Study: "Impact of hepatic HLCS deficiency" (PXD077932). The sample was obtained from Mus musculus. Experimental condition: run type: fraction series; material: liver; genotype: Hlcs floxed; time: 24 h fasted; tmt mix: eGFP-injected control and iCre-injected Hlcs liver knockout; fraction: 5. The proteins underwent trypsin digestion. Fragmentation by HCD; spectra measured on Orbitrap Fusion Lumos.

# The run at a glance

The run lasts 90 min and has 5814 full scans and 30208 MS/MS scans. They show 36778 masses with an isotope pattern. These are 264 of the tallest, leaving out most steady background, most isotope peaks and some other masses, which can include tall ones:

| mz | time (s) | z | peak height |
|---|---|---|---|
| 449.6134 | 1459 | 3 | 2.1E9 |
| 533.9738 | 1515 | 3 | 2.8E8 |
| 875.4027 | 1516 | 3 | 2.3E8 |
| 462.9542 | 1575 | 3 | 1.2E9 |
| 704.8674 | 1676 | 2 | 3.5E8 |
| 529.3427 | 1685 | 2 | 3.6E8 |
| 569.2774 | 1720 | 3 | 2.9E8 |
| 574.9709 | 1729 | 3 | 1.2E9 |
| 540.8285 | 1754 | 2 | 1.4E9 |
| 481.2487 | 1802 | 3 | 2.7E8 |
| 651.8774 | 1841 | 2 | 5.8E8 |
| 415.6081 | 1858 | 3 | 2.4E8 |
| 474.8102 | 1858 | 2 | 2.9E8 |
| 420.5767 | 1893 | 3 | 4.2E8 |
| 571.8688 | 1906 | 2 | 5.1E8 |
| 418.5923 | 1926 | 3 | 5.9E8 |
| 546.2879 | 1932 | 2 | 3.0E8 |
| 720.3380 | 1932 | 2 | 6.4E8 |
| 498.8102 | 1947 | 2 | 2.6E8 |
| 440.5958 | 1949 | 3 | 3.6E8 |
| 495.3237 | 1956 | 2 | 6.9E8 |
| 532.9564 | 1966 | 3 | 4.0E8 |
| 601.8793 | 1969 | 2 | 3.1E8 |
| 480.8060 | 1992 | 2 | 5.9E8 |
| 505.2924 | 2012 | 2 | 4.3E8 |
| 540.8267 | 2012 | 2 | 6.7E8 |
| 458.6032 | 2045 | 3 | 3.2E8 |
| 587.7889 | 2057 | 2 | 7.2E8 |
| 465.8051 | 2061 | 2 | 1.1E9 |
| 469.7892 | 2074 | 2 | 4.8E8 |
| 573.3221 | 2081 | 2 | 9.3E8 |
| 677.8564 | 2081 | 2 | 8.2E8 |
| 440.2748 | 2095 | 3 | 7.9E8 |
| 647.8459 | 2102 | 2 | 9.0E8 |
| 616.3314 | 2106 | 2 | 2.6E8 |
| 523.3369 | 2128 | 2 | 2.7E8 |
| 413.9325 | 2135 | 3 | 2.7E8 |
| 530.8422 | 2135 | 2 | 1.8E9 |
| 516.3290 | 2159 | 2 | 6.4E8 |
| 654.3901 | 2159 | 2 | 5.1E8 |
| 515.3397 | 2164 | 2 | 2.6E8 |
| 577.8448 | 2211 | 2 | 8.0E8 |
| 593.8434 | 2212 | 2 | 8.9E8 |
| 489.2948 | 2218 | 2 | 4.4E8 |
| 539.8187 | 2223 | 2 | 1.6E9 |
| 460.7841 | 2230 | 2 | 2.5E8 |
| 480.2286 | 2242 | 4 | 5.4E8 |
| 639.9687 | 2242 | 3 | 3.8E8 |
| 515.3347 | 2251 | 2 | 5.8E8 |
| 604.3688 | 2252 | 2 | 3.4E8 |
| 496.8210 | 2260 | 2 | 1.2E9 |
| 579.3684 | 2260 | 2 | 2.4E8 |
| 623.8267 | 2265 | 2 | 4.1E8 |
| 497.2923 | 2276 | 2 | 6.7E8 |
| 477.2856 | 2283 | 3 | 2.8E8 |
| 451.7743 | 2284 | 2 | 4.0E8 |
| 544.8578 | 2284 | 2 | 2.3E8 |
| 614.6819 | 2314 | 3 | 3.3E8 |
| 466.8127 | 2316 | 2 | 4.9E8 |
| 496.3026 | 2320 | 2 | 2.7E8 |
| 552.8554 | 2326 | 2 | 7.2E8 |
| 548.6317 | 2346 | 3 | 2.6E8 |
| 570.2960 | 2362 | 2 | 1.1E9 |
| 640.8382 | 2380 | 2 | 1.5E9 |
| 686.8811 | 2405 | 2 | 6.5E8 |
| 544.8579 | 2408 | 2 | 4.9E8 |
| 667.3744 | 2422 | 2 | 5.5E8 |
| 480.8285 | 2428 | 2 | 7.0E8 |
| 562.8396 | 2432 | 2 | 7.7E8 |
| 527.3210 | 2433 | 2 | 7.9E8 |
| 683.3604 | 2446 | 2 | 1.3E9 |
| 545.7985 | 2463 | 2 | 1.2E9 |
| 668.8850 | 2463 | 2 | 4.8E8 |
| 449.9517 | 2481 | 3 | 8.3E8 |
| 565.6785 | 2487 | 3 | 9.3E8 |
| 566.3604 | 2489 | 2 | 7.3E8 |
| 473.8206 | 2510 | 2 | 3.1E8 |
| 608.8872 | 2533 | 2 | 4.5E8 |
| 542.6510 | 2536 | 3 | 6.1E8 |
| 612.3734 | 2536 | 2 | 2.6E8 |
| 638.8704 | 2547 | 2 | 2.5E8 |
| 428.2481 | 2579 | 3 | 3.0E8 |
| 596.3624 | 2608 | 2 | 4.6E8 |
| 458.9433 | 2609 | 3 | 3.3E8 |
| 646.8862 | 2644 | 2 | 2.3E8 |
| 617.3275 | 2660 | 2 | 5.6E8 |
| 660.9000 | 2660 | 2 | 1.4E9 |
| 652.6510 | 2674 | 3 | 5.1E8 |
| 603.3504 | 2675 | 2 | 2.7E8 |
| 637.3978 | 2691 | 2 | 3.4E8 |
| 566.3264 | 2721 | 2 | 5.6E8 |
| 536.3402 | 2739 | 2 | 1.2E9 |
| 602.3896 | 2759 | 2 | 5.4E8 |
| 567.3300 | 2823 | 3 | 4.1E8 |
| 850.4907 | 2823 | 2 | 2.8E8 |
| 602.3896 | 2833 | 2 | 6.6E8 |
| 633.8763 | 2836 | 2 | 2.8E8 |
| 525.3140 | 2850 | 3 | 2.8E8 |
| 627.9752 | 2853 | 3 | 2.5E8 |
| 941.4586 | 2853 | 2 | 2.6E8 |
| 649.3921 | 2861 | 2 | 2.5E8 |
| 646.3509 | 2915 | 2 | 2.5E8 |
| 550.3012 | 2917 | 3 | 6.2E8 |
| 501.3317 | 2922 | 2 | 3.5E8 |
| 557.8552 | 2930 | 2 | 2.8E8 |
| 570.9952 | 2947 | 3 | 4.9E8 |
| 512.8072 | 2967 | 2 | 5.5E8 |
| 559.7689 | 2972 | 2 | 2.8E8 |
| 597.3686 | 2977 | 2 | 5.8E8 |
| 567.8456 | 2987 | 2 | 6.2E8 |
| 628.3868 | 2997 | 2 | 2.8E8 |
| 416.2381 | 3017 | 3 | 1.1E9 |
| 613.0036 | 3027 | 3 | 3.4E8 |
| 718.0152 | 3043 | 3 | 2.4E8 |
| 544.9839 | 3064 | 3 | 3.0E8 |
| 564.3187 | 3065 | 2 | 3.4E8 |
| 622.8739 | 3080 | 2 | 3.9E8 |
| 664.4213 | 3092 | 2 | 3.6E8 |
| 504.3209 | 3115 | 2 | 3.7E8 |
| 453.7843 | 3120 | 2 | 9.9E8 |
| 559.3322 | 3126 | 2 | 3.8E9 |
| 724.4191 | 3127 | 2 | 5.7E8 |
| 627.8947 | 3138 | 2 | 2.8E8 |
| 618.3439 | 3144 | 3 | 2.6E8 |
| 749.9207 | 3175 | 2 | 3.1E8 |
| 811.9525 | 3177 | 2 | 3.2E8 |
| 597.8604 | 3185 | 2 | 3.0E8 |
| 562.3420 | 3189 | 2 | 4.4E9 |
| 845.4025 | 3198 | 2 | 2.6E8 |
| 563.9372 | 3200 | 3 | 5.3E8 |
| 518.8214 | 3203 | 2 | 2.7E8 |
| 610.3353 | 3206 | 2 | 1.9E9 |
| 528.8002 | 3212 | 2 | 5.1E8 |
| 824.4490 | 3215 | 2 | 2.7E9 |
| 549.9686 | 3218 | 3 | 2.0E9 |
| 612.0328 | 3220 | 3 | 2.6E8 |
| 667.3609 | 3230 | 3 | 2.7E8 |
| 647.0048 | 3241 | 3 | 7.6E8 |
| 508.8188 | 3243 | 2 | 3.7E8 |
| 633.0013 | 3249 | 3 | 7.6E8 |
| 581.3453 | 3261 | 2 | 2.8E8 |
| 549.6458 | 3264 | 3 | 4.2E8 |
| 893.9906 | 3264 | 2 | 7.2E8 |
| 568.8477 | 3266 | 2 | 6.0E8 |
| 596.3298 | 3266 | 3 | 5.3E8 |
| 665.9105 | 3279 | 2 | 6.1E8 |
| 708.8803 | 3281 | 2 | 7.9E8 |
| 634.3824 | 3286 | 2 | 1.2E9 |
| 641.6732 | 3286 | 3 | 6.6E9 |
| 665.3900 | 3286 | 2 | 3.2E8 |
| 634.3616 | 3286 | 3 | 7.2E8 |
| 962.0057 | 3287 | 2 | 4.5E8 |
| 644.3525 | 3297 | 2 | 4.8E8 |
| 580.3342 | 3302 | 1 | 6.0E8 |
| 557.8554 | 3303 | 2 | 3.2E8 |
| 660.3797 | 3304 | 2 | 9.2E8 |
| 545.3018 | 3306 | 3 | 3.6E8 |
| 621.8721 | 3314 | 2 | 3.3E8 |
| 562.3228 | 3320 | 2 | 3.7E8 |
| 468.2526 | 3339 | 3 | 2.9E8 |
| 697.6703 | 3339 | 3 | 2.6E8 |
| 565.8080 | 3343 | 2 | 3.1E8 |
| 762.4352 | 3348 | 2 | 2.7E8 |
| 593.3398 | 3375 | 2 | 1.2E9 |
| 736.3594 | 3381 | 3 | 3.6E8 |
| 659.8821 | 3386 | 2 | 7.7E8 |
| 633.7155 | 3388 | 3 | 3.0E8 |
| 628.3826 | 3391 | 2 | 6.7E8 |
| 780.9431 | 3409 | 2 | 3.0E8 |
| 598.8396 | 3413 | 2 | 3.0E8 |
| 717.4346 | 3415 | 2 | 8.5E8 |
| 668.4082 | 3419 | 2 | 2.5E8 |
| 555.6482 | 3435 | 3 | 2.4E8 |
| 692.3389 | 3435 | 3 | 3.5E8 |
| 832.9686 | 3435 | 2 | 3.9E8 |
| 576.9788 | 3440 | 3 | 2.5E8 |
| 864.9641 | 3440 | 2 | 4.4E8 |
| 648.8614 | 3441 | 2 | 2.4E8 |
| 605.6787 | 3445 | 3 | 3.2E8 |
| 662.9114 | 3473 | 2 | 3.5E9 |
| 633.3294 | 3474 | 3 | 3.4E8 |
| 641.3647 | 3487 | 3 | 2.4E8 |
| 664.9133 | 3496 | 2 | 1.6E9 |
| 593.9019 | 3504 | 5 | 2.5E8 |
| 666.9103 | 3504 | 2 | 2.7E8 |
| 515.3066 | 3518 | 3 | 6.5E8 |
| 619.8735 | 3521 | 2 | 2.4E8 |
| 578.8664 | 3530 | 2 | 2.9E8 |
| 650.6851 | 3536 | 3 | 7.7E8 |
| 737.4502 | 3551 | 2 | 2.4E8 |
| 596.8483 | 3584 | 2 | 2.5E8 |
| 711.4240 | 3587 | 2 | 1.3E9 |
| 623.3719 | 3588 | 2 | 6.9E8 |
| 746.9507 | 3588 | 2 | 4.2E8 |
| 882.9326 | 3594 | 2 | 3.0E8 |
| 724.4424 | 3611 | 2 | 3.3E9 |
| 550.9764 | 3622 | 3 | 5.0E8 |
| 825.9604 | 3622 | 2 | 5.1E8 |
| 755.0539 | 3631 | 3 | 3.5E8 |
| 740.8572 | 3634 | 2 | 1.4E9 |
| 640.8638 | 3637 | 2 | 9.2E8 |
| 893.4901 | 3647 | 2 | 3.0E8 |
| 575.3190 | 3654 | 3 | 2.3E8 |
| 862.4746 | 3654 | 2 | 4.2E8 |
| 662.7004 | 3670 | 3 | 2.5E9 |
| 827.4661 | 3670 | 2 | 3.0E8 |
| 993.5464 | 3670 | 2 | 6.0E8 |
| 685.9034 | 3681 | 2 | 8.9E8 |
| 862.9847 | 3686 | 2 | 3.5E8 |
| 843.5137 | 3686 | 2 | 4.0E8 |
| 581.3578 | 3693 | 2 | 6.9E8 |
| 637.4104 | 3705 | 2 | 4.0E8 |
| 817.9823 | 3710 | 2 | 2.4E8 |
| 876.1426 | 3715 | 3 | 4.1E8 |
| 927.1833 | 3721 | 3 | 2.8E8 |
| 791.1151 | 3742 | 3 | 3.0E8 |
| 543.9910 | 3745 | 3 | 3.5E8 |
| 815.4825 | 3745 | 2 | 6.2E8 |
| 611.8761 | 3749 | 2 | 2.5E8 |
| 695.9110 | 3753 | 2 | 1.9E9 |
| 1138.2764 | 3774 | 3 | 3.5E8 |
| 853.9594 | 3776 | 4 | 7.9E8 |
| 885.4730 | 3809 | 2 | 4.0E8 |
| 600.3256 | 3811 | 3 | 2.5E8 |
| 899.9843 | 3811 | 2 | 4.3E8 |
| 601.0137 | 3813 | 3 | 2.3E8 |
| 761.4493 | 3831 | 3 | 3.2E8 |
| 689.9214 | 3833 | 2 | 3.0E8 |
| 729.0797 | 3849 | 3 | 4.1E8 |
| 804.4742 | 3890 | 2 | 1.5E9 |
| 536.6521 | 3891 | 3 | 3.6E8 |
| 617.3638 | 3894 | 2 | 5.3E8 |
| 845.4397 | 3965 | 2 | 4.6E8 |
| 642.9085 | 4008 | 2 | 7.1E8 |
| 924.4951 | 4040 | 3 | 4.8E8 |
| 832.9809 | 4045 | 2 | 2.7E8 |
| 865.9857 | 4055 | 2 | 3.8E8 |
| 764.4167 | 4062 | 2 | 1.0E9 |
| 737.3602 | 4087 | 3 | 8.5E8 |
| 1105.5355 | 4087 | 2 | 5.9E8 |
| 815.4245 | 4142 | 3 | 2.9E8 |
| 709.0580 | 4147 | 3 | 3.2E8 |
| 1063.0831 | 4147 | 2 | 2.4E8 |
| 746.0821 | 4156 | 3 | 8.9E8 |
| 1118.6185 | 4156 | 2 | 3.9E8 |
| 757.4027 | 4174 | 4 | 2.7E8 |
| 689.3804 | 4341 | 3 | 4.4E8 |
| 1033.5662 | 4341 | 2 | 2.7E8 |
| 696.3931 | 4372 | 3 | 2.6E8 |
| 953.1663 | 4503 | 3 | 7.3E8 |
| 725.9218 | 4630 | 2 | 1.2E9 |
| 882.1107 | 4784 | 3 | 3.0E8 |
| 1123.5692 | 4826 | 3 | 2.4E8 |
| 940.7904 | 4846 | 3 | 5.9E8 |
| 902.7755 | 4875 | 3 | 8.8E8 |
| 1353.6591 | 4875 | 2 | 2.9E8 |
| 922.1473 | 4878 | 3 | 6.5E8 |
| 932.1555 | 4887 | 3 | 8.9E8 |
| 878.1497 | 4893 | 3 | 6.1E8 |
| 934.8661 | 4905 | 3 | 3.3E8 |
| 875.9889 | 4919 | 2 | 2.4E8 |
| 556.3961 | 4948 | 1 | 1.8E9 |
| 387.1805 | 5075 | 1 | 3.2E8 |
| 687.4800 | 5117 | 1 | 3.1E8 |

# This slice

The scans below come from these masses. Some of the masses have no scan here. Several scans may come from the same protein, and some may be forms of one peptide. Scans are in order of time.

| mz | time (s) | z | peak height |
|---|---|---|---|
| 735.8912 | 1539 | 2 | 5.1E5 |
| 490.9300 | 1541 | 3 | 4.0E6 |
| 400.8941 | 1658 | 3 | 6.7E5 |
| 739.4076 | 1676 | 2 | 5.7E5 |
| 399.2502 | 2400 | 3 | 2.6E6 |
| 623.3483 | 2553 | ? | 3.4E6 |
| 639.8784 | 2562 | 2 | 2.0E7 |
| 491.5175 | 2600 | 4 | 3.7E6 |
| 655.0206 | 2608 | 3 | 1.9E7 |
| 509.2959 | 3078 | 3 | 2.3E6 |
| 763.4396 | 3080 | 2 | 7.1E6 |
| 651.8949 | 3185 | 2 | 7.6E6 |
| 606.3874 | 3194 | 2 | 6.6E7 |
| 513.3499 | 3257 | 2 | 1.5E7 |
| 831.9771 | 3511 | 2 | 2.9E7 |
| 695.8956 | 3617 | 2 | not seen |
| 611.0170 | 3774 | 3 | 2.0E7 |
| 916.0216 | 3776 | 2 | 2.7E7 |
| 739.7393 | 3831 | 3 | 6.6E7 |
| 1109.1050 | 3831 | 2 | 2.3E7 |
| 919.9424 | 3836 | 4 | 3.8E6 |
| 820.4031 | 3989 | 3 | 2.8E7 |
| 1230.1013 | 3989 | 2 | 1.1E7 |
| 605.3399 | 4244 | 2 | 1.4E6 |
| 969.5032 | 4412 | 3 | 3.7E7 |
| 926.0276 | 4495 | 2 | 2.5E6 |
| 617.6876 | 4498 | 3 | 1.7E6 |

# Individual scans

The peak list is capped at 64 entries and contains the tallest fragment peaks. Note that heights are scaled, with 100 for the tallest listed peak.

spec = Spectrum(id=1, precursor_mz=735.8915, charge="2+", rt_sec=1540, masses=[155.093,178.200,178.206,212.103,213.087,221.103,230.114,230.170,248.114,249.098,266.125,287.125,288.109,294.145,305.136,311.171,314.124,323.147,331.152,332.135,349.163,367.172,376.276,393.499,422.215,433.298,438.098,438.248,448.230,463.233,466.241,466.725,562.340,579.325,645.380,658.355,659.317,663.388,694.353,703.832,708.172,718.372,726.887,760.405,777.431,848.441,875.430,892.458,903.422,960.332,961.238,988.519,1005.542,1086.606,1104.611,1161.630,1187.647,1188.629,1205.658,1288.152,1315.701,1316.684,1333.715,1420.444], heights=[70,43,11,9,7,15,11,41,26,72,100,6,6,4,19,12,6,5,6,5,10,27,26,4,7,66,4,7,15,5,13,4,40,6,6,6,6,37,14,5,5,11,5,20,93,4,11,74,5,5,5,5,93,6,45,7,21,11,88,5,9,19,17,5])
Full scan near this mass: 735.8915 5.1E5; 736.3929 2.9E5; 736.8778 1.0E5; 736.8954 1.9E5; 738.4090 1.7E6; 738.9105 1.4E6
Best hit: HQTVLDNTEGK(+229.16), 99%
Labelled peaks: 212.103: internal QT-H2O, 230.114: internal QT, 230.170: intact tag, 248.114: b2-H2O, 249.098: b2-NH3, 266.125: b2, 349.163: b3-H2O, 367.172: b3, 376.276: y1, 433.298: y2, 438.248: a4, 448.230: b4-H2O, 466.241: b4, 562.340: y3, 579.325: b5, 645.380: y4-H2O, 658.355: y10-H2O++, 663.388: y4, 694.353: b6, 726.887: prec-H2O++, 760.405: y5-NH3, 777.431: y5, 875.430: y6-NH3, 892.458: y6, 988.519: y7-NH3, 1005.542: y7, 1086.606: y8-H2O, 1104.611: y8, 1187.647: y9-H2O, 1188.629: y9-NH3, 1205.658: y9, 1315.701: y10-H2O, 1316.684: y10-NH3, 1333.715: y10

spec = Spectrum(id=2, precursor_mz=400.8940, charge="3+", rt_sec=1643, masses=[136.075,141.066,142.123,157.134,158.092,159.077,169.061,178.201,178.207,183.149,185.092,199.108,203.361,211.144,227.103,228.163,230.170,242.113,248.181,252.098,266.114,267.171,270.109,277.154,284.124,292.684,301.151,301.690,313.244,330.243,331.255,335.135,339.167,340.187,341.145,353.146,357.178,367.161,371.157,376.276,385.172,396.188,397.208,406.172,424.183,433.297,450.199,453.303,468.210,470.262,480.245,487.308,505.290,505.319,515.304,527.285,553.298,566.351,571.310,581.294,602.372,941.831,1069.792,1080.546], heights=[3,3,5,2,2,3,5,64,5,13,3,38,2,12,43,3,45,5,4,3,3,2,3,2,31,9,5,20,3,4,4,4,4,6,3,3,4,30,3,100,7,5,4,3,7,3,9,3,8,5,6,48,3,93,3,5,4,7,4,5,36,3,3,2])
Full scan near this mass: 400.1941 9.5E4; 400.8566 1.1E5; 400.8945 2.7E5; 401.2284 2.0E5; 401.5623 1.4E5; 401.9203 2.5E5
Best hit: LPEGTTPEK(+229.16), 99%
Labelled peaks: 141.066: internal GT-H2O, 159.077: internal GT, 183.149: a2, 199.108: internal TP, 211.144: b2, 227.103: internal PE, 230.170: intact tag, 266.114: internal PEG-H2O, 284.124: internal PEG, 292.684: y3-H2O++, 301.690: y3++, 340.187: b3, 357.178: internal GTTP, 376.276: y1, 385.172: internal PEGT, 397.208: b4, 480.245: b5-H2O, 487.308: y2-H2O, 505.319: y2, 581.294: b6-H2O, 602.372: y3

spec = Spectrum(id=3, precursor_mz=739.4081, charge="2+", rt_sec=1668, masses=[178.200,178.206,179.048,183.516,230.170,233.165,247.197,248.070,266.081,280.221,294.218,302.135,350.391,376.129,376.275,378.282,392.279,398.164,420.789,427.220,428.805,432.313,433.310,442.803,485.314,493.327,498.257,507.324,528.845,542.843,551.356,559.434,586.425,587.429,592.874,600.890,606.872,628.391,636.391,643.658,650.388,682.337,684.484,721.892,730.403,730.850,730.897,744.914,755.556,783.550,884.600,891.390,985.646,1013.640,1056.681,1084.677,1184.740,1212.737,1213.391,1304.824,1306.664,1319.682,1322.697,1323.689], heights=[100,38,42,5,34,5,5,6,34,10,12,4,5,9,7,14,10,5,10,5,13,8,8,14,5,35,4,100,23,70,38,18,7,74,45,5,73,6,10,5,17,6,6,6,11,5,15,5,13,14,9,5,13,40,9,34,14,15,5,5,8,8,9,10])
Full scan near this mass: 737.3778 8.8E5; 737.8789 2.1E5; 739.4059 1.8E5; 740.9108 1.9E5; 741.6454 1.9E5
Best hit: (+229.16)-K(+229.16)PVTEAQSC(+57.02), 99%
Labelled peaks: 179.048: y1, 230.170: intact tag, 248.070: y2-H2O, 266.081: y2, 302.135: internal TEA, 376.129: y3-H2O, 427.220: internal PVTE, 442.803: b4++, 498.257: internal PVTEA, 507.324: b5++, 542.843: b6++, 559.434: a1, 587.429: b1, 606.872: b7++, 650.388: b8++, 684.484: b2, 730.403: prec-H2O++, 730.897: prec-NH3++, 755.556: a3, 783.550: b3, 884.600: b4, 891.390: y8, 985.646: a5, 1013.640: b5, 1056.681: a6, 1084.677: b6, 1184.740: a7, 1212.737: b7

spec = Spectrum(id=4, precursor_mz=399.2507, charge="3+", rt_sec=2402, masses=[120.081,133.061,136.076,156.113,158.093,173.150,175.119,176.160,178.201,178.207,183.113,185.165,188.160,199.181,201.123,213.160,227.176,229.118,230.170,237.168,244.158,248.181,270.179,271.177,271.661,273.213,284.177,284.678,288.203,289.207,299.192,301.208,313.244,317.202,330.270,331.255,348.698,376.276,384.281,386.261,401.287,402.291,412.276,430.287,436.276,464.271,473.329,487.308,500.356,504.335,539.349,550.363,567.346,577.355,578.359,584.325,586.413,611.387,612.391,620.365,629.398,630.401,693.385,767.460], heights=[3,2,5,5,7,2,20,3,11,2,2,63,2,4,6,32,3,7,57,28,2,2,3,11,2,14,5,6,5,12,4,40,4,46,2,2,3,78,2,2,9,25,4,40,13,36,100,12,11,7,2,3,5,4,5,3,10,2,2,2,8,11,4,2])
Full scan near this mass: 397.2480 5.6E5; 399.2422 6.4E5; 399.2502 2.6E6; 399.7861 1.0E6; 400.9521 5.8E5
Best hit: (+229.16)-SIHEVILR, 99%
Labelled peaks: 158.093: y1-NH3, 175.119: y1, 230.170: intact tag, 271.177: y2-NH3, 284.177: b3++, 288.203: y2, 289.207: a1, 317.202: b1, 348.698: b4++, 401.287: y3, 402.291: a2, 412.276: b2-H2O, 430.287: b2, 500.356: y4, 539.349: a3, 567.346: b3, 611.387: y5-H2O, 629.398: y5

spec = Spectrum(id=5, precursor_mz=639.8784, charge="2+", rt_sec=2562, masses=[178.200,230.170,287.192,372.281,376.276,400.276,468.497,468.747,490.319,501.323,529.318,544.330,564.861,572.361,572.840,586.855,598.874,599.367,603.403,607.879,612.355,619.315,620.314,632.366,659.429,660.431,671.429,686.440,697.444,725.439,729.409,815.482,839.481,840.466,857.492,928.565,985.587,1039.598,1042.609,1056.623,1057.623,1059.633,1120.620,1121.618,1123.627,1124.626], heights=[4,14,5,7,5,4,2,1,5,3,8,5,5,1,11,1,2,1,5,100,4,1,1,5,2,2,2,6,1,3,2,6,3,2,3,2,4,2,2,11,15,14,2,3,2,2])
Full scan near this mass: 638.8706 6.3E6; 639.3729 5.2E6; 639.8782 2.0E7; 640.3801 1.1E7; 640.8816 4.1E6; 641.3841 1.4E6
Best hit: (+229.16)-GIEM(+15.99)LNK(+229.16), 90%
Labelled peaks: 230.170: intact tag, 287.192: b1, 372.281: a2, 376.276: y1, 400.276: b2, 490.319: y2, 501.323: a3, 529.318: b3, 603.403: y3, 607.879: prec-CH4SO++, 612.355: b4-CH4SO, 686.440: y4-CH4SO, 725.439: b5-CH4SO, 815.482: y5-CH4SO, 839.481: b6-CH4SO, 928.565: y6-CH4SO

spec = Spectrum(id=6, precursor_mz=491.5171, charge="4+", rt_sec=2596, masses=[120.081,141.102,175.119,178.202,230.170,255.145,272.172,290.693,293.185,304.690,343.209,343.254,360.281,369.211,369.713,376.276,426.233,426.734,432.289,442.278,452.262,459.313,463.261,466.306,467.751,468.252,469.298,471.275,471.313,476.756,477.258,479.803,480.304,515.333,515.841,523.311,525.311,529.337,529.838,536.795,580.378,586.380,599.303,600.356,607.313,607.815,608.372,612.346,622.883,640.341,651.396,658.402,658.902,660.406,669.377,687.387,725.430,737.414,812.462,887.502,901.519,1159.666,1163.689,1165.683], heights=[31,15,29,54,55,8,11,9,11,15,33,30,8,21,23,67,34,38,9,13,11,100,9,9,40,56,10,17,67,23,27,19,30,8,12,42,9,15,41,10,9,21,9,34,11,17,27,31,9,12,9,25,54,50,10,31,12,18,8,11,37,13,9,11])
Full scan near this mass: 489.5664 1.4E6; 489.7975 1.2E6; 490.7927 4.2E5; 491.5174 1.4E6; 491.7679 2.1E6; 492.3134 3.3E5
Best hit: (+229.16)-LQHENTFNNIM(+15.99)K(+229.16), 99%
Labelled peaks: 120.081: imm. F, 230.170: intact tag, 304.690: b3++, 343.254: b1, 369.211: b4++, 376.276: y1, 426.233: b5++, 459.313: y2-CH4SO, 467.751: b6-H2O++, 471.313: b2, 476.756: b6++, 477.258: b6++ iso1, 523.311: y2, 580.378: a3, 607.313: b8++, 608.372: b3, 737.414: b4

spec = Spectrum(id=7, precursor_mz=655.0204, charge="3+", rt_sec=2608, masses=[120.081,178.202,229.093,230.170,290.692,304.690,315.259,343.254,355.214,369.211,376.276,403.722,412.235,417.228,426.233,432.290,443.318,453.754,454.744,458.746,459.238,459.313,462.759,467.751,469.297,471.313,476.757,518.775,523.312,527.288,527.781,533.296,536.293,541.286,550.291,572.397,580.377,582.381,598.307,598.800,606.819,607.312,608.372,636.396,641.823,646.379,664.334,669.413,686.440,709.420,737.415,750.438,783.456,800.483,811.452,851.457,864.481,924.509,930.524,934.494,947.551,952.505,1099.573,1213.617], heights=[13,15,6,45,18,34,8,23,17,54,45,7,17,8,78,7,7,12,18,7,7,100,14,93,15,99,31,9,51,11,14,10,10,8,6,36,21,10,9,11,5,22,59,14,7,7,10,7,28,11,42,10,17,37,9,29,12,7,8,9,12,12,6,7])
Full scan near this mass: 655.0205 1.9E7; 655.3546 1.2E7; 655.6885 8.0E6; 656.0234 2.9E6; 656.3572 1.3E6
The same neutral mass as scan 6, in a different charge state and at about the same time. Shared peaks include scan 6's b3++, b4, b4++, b5++, b6++, b8++, y1 and y2.
Best hit: (+229.16)-LQHENTFNNIM(+15.99)K(+229.16), 99%
Labelled peaks: 120.081: imm. F, 229.093: internal NN, 230.170: intact tag, 304.690: b3++, 315.259: a1, 343.254: b1, 369.211: b4++, 376.276: y1, 417.228: b5-H2O++, 426.233: b5++, 443.318: a2, 459.313: y2-CH4SO, 467.751: b6-H2O++, 471.313: b2, 476.757: b6++, 523.312: y2, 541.286: b7-H2O++, 550.291: b7++, 572.397: y3-CH4SO, 580.377: a3, 598.307: b8-H2O++, 598.800: b8-NH3++, 607.312: b8++, 608.372: b3, 636.396: y3, 664.334: b9++, 686.440: y4-CH4SO, 709.420: a4, 737.415: b4, 750.438: y4, 800.483: y5-CH4SO, 851.457: b5, 864.481: y5, 924.509: a6, 934.494: b6-H2O, 947.551: y6-CH4SO, 952.505: b6, 1099.573: b7, 1213.617: b8

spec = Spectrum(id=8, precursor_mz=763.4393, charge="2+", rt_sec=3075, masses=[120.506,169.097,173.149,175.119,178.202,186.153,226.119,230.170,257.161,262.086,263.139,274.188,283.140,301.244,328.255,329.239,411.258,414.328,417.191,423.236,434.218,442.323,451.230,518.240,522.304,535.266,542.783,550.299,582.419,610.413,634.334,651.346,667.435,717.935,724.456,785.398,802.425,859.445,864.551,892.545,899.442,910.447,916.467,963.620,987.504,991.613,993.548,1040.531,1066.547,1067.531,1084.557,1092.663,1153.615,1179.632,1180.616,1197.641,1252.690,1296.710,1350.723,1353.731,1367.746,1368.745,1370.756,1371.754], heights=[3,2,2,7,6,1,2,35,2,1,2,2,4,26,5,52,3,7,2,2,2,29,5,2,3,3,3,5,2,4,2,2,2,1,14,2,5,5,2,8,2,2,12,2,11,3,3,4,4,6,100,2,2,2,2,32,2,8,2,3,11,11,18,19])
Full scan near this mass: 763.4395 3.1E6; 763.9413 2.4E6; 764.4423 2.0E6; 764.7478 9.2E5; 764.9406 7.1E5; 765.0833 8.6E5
Best hit: (+229.16)-VLPAGGPAVTC(+57.02)VR, 99%
Labelled peaks: 169.097: internal PA, 175.119: y1, 226.119: internal PAG, 230.170: intact tag, 257.161: y2-NH3, 262.086: internal TC(+57.02), 274.188: y2, 283.140: internal PAGG, 301.244: a1, 329.239: b1, 414.328: a2, 417.191: y3-NH3, 434.218: y3, 442.323: b2, 451.230: internal PAGGPA, 518.240: y4-NH3, 535.266: y4, 542.783: y11++, 582.419: a4, 610.413: b4, 634.334: y5, 667.435: b5, 724.456: b6, 785.398: y7-NH3, 802.425: y7, 859.445: y8, 864.551: a8, 892.545: b8, 899.442: y9-NH3, 916.467: y9, 963.620: a9, 987.504: y10, 991.613: b9, 1066.547: y11-H2O, 1067.531: y11-NH3, 1084.557: y11, 1092.663: b10, 1179.632: y12-H2O, 1180.616: y12-NH3, 1197.641: y12, 1252.690: b11

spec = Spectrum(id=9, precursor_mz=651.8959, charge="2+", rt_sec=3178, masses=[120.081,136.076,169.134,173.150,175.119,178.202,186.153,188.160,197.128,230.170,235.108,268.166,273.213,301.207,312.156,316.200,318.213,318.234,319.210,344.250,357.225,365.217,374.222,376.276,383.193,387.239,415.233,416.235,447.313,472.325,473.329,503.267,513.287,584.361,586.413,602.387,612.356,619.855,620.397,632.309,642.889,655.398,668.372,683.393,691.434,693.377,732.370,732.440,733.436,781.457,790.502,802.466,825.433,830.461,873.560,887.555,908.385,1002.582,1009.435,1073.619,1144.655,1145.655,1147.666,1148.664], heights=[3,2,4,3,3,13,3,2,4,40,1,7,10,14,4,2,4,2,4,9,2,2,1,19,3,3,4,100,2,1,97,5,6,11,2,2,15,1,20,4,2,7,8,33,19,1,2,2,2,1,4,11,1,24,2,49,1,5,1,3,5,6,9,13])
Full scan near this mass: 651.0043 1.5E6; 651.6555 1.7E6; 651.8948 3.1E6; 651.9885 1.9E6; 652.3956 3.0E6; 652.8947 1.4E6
Best hit: (+229.16)-ADPVAFPK(+229.16), 99%
Labelled peaks: 120.081: imm. F, 169.134: internal PV-CO, 197.128: internal PV, 230.170: intact tag, 268.166: internal PVA, 273.213: a1, 301.207: b1, 312.156: internal DPV, 376.276: y1, 383.193: internal DPVA, 387.239: y5-NH3++, 415.233: internal PVAF, 416.235: b2, 473.329: y2, 513.287: b3, 584.361: a4, 602.387: y3-H2O, 612.356: b4, 620.397: y3, 642.889: prec-H2O++, 655.398: a5, 683.393: b5, 691.434: y4, 790.502: y5, 802.466: a6, 830.461: b6, 887.555: y6, 1002.582: y7

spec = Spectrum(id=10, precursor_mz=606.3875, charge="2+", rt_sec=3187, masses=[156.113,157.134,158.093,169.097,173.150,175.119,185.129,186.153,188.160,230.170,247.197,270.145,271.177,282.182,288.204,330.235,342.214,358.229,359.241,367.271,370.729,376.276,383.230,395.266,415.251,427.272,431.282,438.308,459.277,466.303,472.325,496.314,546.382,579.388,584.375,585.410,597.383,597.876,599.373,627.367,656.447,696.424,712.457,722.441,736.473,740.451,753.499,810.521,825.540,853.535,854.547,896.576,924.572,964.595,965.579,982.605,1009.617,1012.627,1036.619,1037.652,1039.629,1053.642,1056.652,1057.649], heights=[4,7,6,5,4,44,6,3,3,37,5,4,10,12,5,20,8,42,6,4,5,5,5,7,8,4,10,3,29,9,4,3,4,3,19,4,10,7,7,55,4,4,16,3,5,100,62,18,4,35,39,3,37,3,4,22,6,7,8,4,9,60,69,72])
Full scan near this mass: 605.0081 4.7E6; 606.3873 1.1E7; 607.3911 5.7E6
Best hit: (+229.16)-QTPALIAIR, 99%
Labelled peaks: 157.134: internal AL-CO, 158.093: y1-NH3, 169.097: internal PA, 175.119: y1, 185.129: internal AL, 230.170: intact tag, 270.145: internal TPA, 271.177: y2-NH3, 282.182: internal PAL, 288.204: y2, 330.235: a1, 342.214: y3-NH3, 358.229: b1, 359.241: y3, 383.230: internal TPAL, 395.266: internal PALI, 431.282: a2, 459.277: b2, 466.303: internal PALIA, 472.325: y4, 579.388: internal PALIAI, 585.410: y5, 597.383: prec-H2O++, 597.876: prec-NH3++, 599.373: a4, 627.367: b4, 656.447: y6, 712.457: a5, 722.441: b5-H2O, 736.473: y7-NH3, 740.451: b5, 753.499: y7, 825.540: a6, 853.535: b6, 854.547: y8, 896.576: a7, 924.572: b7, 1037.652: b8

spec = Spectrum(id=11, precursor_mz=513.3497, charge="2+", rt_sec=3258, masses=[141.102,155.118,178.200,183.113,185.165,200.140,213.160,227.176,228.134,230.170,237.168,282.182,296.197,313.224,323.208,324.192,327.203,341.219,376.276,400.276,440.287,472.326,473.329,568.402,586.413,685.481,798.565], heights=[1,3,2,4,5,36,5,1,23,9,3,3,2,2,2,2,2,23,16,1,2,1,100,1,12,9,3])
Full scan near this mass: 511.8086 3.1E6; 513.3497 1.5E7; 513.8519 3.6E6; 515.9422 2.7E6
Best hit: NLIVIPK(+229.16), 99%
Labelled peaks: 185.165: internal IV-CO, 200.140: a2, 213.160: internal IV, 227.176: internal LI, 228.134: b2, 230.170: intact tag, 313.224: a3, 323.208: b3-H2O, 324.192: b3-NH3, 341.219: b3, 376.276: y1, 440.287: b4, 473.329: y2, 568.402: y3-H2O, 586.413: y3, 685.481: y4, 798.565: y5

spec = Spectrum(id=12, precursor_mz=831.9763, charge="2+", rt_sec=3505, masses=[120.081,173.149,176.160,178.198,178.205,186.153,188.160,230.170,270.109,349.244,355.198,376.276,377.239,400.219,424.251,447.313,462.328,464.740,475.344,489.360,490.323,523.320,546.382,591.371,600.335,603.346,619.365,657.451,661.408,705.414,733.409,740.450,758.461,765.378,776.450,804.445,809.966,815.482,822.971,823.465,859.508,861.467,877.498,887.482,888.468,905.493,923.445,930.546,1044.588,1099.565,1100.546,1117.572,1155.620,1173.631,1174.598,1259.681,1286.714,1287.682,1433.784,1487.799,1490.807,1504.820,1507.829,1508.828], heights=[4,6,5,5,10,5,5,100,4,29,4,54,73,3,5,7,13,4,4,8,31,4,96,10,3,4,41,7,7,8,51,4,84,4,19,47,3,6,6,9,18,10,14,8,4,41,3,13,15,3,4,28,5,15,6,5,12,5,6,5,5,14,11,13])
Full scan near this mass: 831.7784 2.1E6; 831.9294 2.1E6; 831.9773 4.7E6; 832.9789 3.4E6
Best hit: (+229.16)-FIENATPDGLK(+229.16), 99%
Labelled peaks: 120.081: imm. F, 230.170: intact tag, 270.109: internal PDG, 349.244: a1, 376.276: y1, 377.239: b1, 462.328: a2, 489.360: y2, 490.323: b2, 546.382: y3, 591.371: a3, 619.365: b3, 661.408: y4, 705.414: a4, 733.409: b4, 740.450: y5-H2O, 758.461: y5, 776.450: a5, 804.445: b5, 822.971: prec-H2O++, 823.465: prec-NH3++, 859.508: y6, 877.498: a6, 887.482: b6-H2O, 888.468: b6-NH3, 905.493: b6, 930.546: y7, 1044.588: y8, 1099.565: b8-H2O, 1100.546: b8-NH3, 1117.572: b8, 1155.620: y9-H2O, 1173.631: y9, 1174.598: b9, 1259.681: a10, 1286.714: y10, 1287.682: b10

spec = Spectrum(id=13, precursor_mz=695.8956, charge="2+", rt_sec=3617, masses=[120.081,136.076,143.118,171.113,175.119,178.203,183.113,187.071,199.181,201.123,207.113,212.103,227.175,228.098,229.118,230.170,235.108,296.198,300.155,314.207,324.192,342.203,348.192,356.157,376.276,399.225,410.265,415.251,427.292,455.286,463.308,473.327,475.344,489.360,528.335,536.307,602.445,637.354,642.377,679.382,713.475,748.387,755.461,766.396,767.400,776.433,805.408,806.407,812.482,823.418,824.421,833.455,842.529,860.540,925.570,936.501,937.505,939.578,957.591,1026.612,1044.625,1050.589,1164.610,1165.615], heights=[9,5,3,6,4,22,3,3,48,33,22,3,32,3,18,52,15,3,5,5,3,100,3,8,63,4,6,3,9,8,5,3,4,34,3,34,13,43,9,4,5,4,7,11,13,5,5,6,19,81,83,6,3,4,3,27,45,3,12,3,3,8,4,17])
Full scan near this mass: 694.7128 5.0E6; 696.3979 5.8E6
Best hit: ILDILGETC(+57.02)K(+229.16), 99%
Labelled peaks: 143.118: internal LG-CO, 171.113: internal LG, 187.071: internal GE, 199.181: a2, 201.123: internal LD-CO, 227.175: b2, 229.118: internal LD, 230.170: intact tag, 300.155: internal LGE, 314.207: a3, 324.192: b3-H2O, 342.203: b3, 376.276: y1, 399.225: internal DILG, 427.292: a4, 455.286: b4, 536.307: y2, 637.354: y3, 748.387: y4-H2O, 766.396: y4, 805.408: y5-H2O, 823.418: y5, 824.421: y5 iso1, 936.501: y6, 1164.610: y8

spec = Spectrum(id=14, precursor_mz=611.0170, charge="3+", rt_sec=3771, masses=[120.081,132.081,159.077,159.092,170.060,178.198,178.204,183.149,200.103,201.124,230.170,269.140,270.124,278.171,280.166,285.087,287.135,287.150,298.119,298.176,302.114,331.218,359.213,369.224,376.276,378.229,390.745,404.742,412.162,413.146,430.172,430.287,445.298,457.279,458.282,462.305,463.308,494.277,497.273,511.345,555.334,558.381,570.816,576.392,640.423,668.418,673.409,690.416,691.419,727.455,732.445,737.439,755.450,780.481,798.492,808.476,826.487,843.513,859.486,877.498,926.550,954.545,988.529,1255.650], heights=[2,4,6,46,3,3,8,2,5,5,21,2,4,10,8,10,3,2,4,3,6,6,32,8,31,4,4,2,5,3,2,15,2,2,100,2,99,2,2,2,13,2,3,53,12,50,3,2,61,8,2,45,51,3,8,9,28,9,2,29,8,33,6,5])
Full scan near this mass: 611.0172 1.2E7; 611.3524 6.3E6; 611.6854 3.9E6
Best hit: (+229.16)-EVPLSAQWDISK(+229.16), 99%
Labelled peaks: 159.077: internal SA, 159.092: imm. W, 200.103: internal AQ, 201.124: internal LS, 230.170: intact tag, 280.166: internal PLS-H2O, 287.135: internal SAQ, 298.176: internal PLS, 302.114: internal WD, 331.218: a1, 359.213: b1, 376.276: y1, 430.172: internal QWD, 430.287: a2, 445.298: y2-H2O, 458.282: b2, 463.308: y2, 494.277: y6-H2O++, 497.273: internal PLSAQ, 555.334: b3, 558.381: y3-H2O, 576.392: y3, 640.423: a4, 668.418: b4, 673.409: y4-H2O, 691.419: y4, 727.455: a5, 737.439: b5-H2O, 755.450: b5, 798.492: a6, 808.476: b6-H2O, 826.487: b6, 859.486: y5-H2O, 877.498: y5, 926.550: a7, 954.545: b7, 988.529: y6-NH3, 1255.650: b9

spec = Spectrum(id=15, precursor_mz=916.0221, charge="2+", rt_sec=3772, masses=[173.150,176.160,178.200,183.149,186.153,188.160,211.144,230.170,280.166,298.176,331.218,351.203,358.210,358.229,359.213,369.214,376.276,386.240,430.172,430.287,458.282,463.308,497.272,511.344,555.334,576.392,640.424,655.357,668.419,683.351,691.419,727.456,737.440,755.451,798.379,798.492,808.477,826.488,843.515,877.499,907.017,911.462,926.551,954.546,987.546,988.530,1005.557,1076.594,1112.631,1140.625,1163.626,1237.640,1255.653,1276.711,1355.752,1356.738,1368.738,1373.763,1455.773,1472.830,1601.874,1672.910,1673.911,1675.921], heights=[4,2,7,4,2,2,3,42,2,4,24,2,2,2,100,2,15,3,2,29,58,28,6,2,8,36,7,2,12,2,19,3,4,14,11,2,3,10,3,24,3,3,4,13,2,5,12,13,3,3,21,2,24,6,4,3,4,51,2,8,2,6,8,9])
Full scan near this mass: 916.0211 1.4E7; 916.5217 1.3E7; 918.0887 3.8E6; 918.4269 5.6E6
Same neutral mass as scan 14, in a different charge state and at about the same time. Recurring here: that scan's b6, b7, b9, y1, y2, y3, y4 and y5.
Best hit: (+229.16)-EVPLSAQWDISK(+229.16), 99%
Labelled peaks: 183.149: internal PL-CO, 211.144: internal PL, 230.170: intact tag, 280.166: internal PLS-H2O, 298.176: internal PLS, 331.218: a1, 359.213: b1, 369.214: internal PLSA, 376.276: y1, 430.172: internal QWD, 430.287: a2, 458.282: b2, 463.308: y2, 497.272: internal PLSAQ, 555.334: b3, 576.392: y3, 640.424: a4, 668.419: b4, 683.351: internal PLSAQW, 691.419: y4, 727.456: a5, 737.440: b5-H2O, 755.451: b5, 798.492: a6, 808.477: b6-H2O, 826.488: b6, 877.499: y5, 907.017: prec-H2O++, 926.551: a7, 954.546: b7, 987.546: y6-H2O, 988.530: y6-NH3, 1005.557: y6, 1076.594: y7, 1112.631: a8, 1140.625: b8, 1163.626: y8, 1237.640: b9-H2O, 1255.653: b9, 1276.711: y9, 1355.752: y10-H2O, 1356.738: y10-NH3, 1368.738: b10, 1373.763: y10, 1455.773: b11, 1472.830: y11

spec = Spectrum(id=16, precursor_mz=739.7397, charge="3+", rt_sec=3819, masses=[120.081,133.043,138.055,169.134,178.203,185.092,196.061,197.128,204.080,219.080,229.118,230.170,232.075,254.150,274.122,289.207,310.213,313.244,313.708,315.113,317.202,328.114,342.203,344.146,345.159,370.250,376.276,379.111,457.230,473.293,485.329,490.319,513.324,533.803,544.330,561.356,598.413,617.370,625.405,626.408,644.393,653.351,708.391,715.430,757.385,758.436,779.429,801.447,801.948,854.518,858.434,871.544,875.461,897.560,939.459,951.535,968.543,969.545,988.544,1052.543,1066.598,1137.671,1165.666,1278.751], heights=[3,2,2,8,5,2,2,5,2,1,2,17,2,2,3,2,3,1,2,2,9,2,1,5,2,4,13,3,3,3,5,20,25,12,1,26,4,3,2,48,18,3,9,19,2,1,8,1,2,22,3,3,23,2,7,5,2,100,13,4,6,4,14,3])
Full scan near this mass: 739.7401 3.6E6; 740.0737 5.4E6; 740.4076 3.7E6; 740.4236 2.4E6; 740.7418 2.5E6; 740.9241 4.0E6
Best hit: (+229.16)-SPVLLDDPVLC(+57.02)AM(+15.99)ANK(+229.16), 99%
Labelled peaks: 133.043: imm. C(cam), 169.134: internal PV-CO, 197.128: internal PV, 204.080: internal C(+57.02)A-CO, 219.080: internal AM(+15.99), 229.118: internal LD, 230.170: intact tag, 232.075: internal C(+57.02)A, 274.122: internal LC(+57.02), 289.207: a1, 310.213: internal PVL, 317.202: b1, 328.114: internal DDP, 342.203: internal LLD, 344.146: internal LDD, 345.159: internal LC(+57.02)A, 376.276: y1, 379.111: internal C(+57.02)AM(+15.99), 457.230: internal LLDD, 473.293: y2-NH3, 485.329: a3, 490.319: y2, 513.324: b3, 544.330: y3-NH3, 561.356: y3, 598.413: a4, 626.408: b4, 644.393: y4-CH4SO, 653.351: internal PVLLDD, 708.391: y4, 715.430: y5-CH4SO, 779.429: y5, 854.518: b6, 875.461: y6-CH4SO, 939.459: y6, 951.535: b7-H2O, 969.545: b7, 988.544: y7-CH4SO, 1052.543: y7, 1066.598: b8, 1137.671: a9, 1165.666: b9, 1278.751: b10

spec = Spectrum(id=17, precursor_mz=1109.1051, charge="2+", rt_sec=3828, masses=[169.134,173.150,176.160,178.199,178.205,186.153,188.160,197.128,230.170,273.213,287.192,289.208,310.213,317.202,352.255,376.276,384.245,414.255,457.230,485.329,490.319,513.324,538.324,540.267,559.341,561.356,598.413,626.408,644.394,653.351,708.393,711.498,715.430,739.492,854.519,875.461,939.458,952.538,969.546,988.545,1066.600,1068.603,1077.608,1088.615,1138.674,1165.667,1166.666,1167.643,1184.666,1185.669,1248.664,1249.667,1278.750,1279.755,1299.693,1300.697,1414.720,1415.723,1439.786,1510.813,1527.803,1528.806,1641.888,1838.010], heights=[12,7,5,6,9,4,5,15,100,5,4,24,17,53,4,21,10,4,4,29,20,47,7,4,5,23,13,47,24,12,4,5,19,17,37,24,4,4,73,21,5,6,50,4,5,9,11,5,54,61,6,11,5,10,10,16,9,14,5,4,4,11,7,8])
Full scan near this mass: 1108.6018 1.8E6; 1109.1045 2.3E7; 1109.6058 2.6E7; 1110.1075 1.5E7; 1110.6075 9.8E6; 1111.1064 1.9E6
Same neutral mass as scan 16, at another charge and at about the same time. Recurring here: that scan's b8, b9, b10, y1, y2, y3, y4 and y6.
Best hit: (+229.16)-SPVLLDDPVLC(+57.02)AM(+15.99)ANK(+229.16), 99%
Labelled peaks: 230.170: intact tag, 289.208: a1, 310.213: internal PVL, 317.202: b1, 376.276: y1, 414.255: b2, 457.230: internal LLDD, 485.329: a3, 490.319: y2, 513.324: b3, 538.324: internal PVLLD, 561.356: y3, 598.413: a4, 626.408: b4, 644.394: y4-CH4SO, 653.351: internal PVLLDD, 708.393: y4, 711.498: a5, 715.430: y5-CH4SO, 739.492: b5, 854.519: b6, 875.461: y6-CH4SO, 939.458: y6, 969.546: b7, 988.545: y7-CH4SO, 1066.600: b8, 1165.667: b9, 1166.666: b9 iso1, 1184.666: y9-CH4SO, 1185.669: y9-CH4SO iso1, 1248.664: y9, 1278.750: b10, 1299.693: y10-CH4SO, 1414.720: y11-CH4SO, 1415.723: y11-CH4SO iso1, 1527.803: y12-CH4SO

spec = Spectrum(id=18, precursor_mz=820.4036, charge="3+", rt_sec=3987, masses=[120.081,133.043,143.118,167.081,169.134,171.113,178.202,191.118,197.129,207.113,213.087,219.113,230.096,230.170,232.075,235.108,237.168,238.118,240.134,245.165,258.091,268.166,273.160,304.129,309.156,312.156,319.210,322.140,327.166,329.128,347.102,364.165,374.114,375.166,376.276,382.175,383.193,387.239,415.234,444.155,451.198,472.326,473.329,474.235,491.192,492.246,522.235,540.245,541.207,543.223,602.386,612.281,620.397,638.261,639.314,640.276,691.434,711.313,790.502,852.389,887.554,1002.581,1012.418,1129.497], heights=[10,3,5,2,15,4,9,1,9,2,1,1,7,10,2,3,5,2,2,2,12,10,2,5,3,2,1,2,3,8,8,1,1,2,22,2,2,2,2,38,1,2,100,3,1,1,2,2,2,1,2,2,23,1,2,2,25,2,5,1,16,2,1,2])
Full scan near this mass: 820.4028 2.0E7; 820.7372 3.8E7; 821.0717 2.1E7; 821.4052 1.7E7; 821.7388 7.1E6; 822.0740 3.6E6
Compared with scan 9, this peptide measures about 1156.41 Da heavier. Shared peaks include scan 9's y1, y2, y3, y4, y5, y6 and y7.
Best hit: AVSSFFSGSC(+57.02)VPC(+57.02)ADPVAFPK(+229.16), 99%
Labelled peaks: 120.081: imm. F, 133.043: imm. C(cam), 143.118: a2, 169.134: internal VP-CO, 171.113: b2, 191.118: internal AF-CO, 197.129: internal VP, 207.113: internal SF-CO, 213.087: internal DP, 219.113: internal AF, 230.096: internal PC(+57.02)-CO, 230.170: intact tag, 232.075: internal C(+57.02)A, 235.108: internal SF, 237.168: y2++, 240.134: b3-H2O, 258.091: internal PC(+57.02), 268.166: internal PVA, 304.129: internal SSF-H2O, 312.156: internal DPV, 322.140: internal SSF, 327.166: b4-H2O, 329.128: internal PC(+57.02)A, 347.102: internal C(+57.02)AD, 364.165: internal SFF-H2O, 376.276: y1, 382.175: internal SFF, 383.193: internal ADPV, 387.239: y5-NH3++, 415.234: internal PVAF, 444.155: internal PC(+57.02)AD, 473.329: y2, 474.235: b5-H2O, 492.246: b5, 541.207: internal PC(+57.02)ADP, 602.386: y3-H2O, 620.397: y3, 639.314: b6, 640.276: internal PC(+57.02)ADPV, 691.434: y4, 790.502: y5, 852.389: b9-H2O, 887.554: y6, 1002.581: y7, 1012.418: b10-H2O, 1129.497: b11

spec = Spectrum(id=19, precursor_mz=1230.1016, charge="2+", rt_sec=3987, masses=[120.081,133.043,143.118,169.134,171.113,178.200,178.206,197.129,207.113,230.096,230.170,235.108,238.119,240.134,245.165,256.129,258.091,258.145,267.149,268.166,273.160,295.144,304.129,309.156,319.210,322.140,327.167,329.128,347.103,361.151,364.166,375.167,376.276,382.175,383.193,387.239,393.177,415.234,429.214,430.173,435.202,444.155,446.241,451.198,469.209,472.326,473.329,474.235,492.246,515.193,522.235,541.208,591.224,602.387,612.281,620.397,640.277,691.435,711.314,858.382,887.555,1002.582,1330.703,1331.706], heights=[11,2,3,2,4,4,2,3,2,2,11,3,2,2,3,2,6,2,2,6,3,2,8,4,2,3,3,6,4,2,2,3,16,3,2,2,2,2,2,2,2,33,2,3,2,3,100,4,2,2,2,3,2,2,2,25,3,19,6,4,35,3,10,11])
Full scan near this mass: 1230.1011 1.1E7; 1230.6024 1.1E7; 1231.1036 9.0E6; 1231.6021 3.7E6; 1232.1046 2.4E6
The same neutral mass as scan 18, at another charge and at about the same time. Shared peaks include scan 18's b2, b5, y1, y2, y3, y4, y6 and y7.
Best hit: AVSSFFSGSC(+57.02)VPC(+57.02)ADPVAFPK(+229.16), 99%
Labelled peaks: 120.081: imm. F, 133.043: imm. C(cam), 143.118: a2, 169.134: internal VP-CO, 171.113: b2, 197.129: internal VP, 207.113: internal SF-CO, 230.096: internal PC(+57.02)-CO, 230.170: intact tag, 235.108: internal SF, 240.134: b3-H2O, 258.091: internal PC(+57.02), 258.145: b3, 267.149: internal FF-CO, 268.166: internal PVA, 295.144: internal FF, 304.129: internal SSF-H2O, 322.140: internal SSF, 327.167: b4-H2O, 329.128: internal PC(+57.02)A, 347.103: internal C(+57.02)AD, 364.166: internal SFF-H2O, 376.276: y1, 382.175: internal SFF, 383.193: internal ADPV, 415.234: internal PVAF, 444.155: internal PC(+57.02)AD, 469.209: internal SSFF, 473.329: y2, 474.235: b5-H2O, 492.246: b5, 541.208: internal PC(+57.02)ADP, 602.387: y3-H2O, 620.397: y3, 640.277: internal PC(+57.02)ADPV, 691.435: y4, 887.555: y6, 1002.582: y7, 1330.703: y10, 1331.706: y10 iso1

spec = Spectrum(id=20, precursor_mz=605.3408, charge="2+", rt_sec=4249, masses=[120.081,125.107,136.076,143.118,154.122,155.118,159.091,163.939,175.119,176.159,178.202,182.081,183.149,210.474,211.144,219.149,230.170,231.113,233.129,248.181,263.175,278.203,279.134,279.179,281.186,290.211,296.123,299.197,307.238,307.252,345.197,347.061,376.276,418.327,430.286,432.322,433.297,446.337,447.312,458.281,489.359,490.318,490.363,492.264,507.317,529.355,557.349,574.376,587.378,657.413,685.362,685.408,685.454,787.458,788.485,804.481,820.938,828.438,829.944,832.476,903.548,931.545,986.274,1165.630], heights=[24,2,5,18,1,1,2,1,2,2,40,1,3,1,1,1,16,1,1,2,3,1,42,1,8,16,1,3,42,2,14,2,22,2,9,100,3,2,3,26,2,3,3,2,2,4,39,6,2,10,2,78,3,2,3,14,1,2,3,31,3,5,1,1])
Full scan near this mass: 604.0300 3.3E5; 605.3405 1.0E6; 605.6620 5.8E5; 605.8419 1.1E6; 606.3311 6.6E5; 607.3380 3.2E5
Best hit: (+229.16)-DIVQFVPY, 99%
Labelled peaks: 120.081: imm. F, 136.076: imm. Y, 182.081: y1, 230.170: intact tag, 279.134: y2, 345.197: b1, 430.286: a2, 458.281: b2, 529.355: a3, 557.349: b3, 657.413: a4, 685.408: b4, 804.481: a5, 832.476: b5, 903.548: a6, 931.545: b6

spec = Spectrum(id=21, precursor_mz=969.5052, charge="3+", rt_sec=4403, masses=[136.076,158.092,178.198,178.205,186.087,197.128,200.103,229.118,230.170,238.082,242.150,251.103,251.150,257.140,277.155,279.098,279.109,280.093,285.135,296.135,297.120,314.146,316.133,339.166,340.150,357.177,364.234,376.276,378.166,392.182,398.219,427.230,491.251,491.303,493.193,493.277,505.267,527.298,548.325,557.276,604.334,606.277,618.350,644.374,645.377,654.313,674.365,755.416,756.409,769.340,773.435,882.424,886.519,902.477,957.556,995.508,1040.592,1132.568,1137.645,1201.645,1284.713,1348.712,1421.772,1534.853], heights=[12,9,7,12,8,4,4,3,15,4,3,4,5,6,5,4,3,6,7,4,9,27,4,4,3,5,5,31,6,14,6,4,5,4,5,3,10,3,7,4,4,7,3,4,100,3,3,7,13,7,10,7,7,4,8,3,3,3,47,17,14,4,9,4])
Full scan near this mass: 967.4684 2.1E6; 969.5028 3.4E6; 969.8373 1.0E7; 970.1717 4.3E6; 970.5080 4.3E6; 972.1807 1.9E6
Best hit: NAQLDYVDLYIIHFPM(+15.99)ALQPGDK(+229.16), 95%
Labelled peaks: 136.076: imm. Y, 158.092: a2, 186.087: b2, 200.103: internal AQ, 229.118: internal LD, 230.170: intact tag, 242.150: internal QL, 251.103: internal DY-CO, 251.150: internal IH, 257.140: internal HF-CO, 277.155: internal LY, 279.098: internal DY, 285.135: internal HF, 296.135: b3-H2O, 297.120: b3-NH3, 314.146: b3, 316.133: internal PM(+15.99)A, 357.177: internal QLD, 364.234: internal IIH, 376.276: y1, 378.166: internal DYV, 392.182: internal LDY, 398.219: internal IHF, 427.230: b4, 491.251: internal LDYV, 491.303: y2, 493.193: internal DYVD, 505.267: internal DLYI, 527.298: internal YIIH, 548.325: y3, 557.276: internal PM(+15.99)ALQ, 645.377: y4, 756.409: y5-NH3, 773.435: y5, 886.519: y6, 957.556: y7, 1040.592: y8-CH4SO, 1137.645: y9-CH4SO, 1201.645: y9, 1284.713: y10-CH4SO, 1348.712: y10, 1421.772: y11-CH4SO, 1534.853: y12-CH4SO

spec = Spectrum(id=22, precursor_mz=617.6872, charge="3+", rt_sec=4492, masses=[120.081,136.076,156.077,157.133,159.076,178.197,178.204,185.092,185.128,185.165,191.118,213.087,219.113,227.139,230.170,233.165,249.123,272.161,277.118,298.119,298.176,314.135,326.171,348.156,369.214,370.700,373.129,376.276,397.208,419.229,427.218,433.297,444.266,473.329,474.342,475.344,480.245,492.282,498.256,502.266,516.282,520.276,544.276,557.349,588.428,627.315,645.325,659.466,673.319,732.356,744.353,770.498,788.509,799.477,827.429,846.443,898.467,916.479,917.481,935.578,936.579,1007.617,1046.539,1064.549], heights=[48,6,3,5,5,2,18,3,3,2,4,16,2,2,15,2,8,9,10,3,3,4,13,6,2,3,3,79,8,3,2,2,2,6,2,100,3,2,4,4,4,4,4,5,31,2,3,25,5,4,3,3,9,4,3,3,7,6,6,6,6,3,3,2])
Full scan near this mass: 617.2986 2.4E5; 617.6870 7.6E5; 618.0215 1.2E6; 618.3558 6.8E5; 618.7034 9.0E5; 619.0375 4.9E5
Best hit: TGLFTPDLAFEAIVK(+229.16), 99%
Labelled peaks: 120.081: imm. F, 157.133: internal LA-CO, 159.076: b2, 185.092: internal PD-CO, 185.128: internal LA, 191.118: internal AF-CO, 213.087: internal PD, 219.113: internal AF, 230.170: intact tag, 249.123: internal FT, 272.161: b3, 277.118: internal FE, 314.135: internal TPD, 326.171: internal PDL, 348.156: internal AFE, 376.276: y1, 397.208: internal PDLA, 419.229: b4, 427.218: internal TPDL, 475.344: y2, 492.282: a5, 502.266: b5-H2O, 520.276: b5, 544.276: internal PDLAF, 588.428: y3, 659.466: y4, 673.319: internal PDLAFE, 732.356: b7, 770.498: y5-H2O, 788.509: y5, 827.429: b8-H2O, 898.467: b9-H2O, 916.479: b9, 917.481: b9 iso1, 935.578: y6, 936.579: y6 iso1

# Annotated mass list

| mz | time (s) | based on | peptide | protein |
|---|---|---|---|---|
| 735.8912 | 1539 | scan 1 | HQTVLDNTEGK(+229.16) | Tf |
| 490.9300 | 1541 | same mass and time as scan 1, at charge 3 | HQTVLDNTEGK(+229.16) | Tf |
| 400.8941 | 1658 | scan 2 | LPEGTTPEK(+229.16) | Tf |
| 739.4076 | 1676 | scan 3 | (+229.16)-K(+229.16)PVTEAQSC(+57.02) | Inhca |
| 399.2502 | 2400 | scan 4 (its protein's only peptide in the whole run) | (+229.16)-SIHEVILR | Dym (rests on one peptide) |
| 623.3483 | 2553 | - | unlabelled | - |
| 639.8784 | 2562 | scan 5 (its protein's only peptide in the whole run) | (+229.16)-GIEM(+15.99)LNK(+229.16) | Itih3 (rests on one peptide) |
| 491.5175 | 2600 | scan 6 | (+229.16)-LQHENTFNNIM(+15.99)K(+229.16) | Acot12 |
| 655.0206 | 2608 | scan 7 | (+229.16)-LQHENTFNNIM(+15.99)K(+229.16) | Acot12 |
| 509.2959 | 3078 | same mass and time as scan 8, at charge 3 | (+229.16)-VLPAGGPAVTC(+57.02)VR | Inhca |
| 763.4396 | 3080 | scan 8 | (+229.16)-VLPAGGPAVTC(+57.02)VR | Inhca |
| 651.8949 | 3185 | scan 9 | (+229.16)-ADPVAFPK(+229.16) | Tf |
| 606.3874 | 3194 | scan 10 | (+229.16)-QTPALIAIR | Akr1c14 |
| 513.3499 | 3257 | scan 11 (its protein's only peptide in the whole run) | NLIVIPK(+229.16) | Akr1e2 (rests on one peptide) |
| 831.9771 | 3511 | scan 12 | (+229.16)-FIENATPDGLK(+229.16) | Acot12 |
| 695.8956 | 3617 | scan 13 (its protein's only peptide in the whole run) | ILDILGETC(+57.02)K(+229.16) | Safb (or a close relative) (rests on one peptide) |
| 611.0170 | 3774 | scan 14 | (+229.16)-EVPLSAQWDISK(+229.16) | Acot12 |
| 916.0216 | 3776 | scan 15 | (+229.16)-EVPLSAQWDISK(+229.16) | Acot12 |
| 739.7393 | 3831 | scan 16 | (+229.16)-SPVLLDDPVLC(+57.02)AM(+15.99)ANK(+229.16) | Akr1c14 |
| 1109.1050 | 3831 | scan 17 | (+229.16)-SPVLLDDPVLC(+57.02)AM(+15.99)ANK(+229.16) | Akr1c14 |
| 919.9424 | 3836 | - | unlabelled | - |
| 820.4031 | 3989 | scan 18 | AVSSFFSGSC(+57.02)VPC(+57.02)ADPVAFPK(+229.16) | Tf |
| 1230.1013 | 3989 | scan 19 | AVSSFFSGSC(+57.02)VPC(+57.02)ADPVAFPK(+229.16) | Tf |
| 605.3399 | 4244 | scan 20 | (+229.16)-DIVQFVPY | Cpne1 |
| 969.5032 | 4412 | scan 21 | NAQLDYVDLYIIHFPM(+15.99)ALQPGDK(+229.16) | Akr1c14 |
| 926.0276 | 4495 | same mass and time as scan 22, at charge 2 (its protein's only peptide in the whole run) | TGLFTPDLAFEAIVK(+229.16) | Dnm2 (rests on one peptide) |
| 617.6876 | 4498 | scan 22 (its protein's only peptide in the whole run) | TGLFTPDLAFEAIVK(+229.16) | Dnm2 (rests on one peptide) |

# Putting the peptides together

- Scans 1, 2, 9, 18 and 19: 4 peptides of Serotransferrin (Tf, Q921I1). These scans cover residues 168-188, 555-565 and 659-667 of its 697 residues.
- Scans 3 and 8: 2 peptides of Inhibitor of carbonic anhydrase (Inhca, Q9DBD0). These scans cover residues 48-60 and 591-599 of its 700 residues.
- Scans 6, 7, 12, 14 and 15: 3 peptides of Acetyl-coenzyme A thioesterase (Acot12, Q9DBK0). These scans cover residues 149-160, 337-348 and 543-553 of its 556 residues.
- Scans 10, 16, 17 and 21: 3 peptides of 3-alpha-hydroxysteroid dehydrogenase type 1 (Akr1c14, Q91WT7). These scans cover residues 105-127, 232-247 and 250-258 of its 323 residues.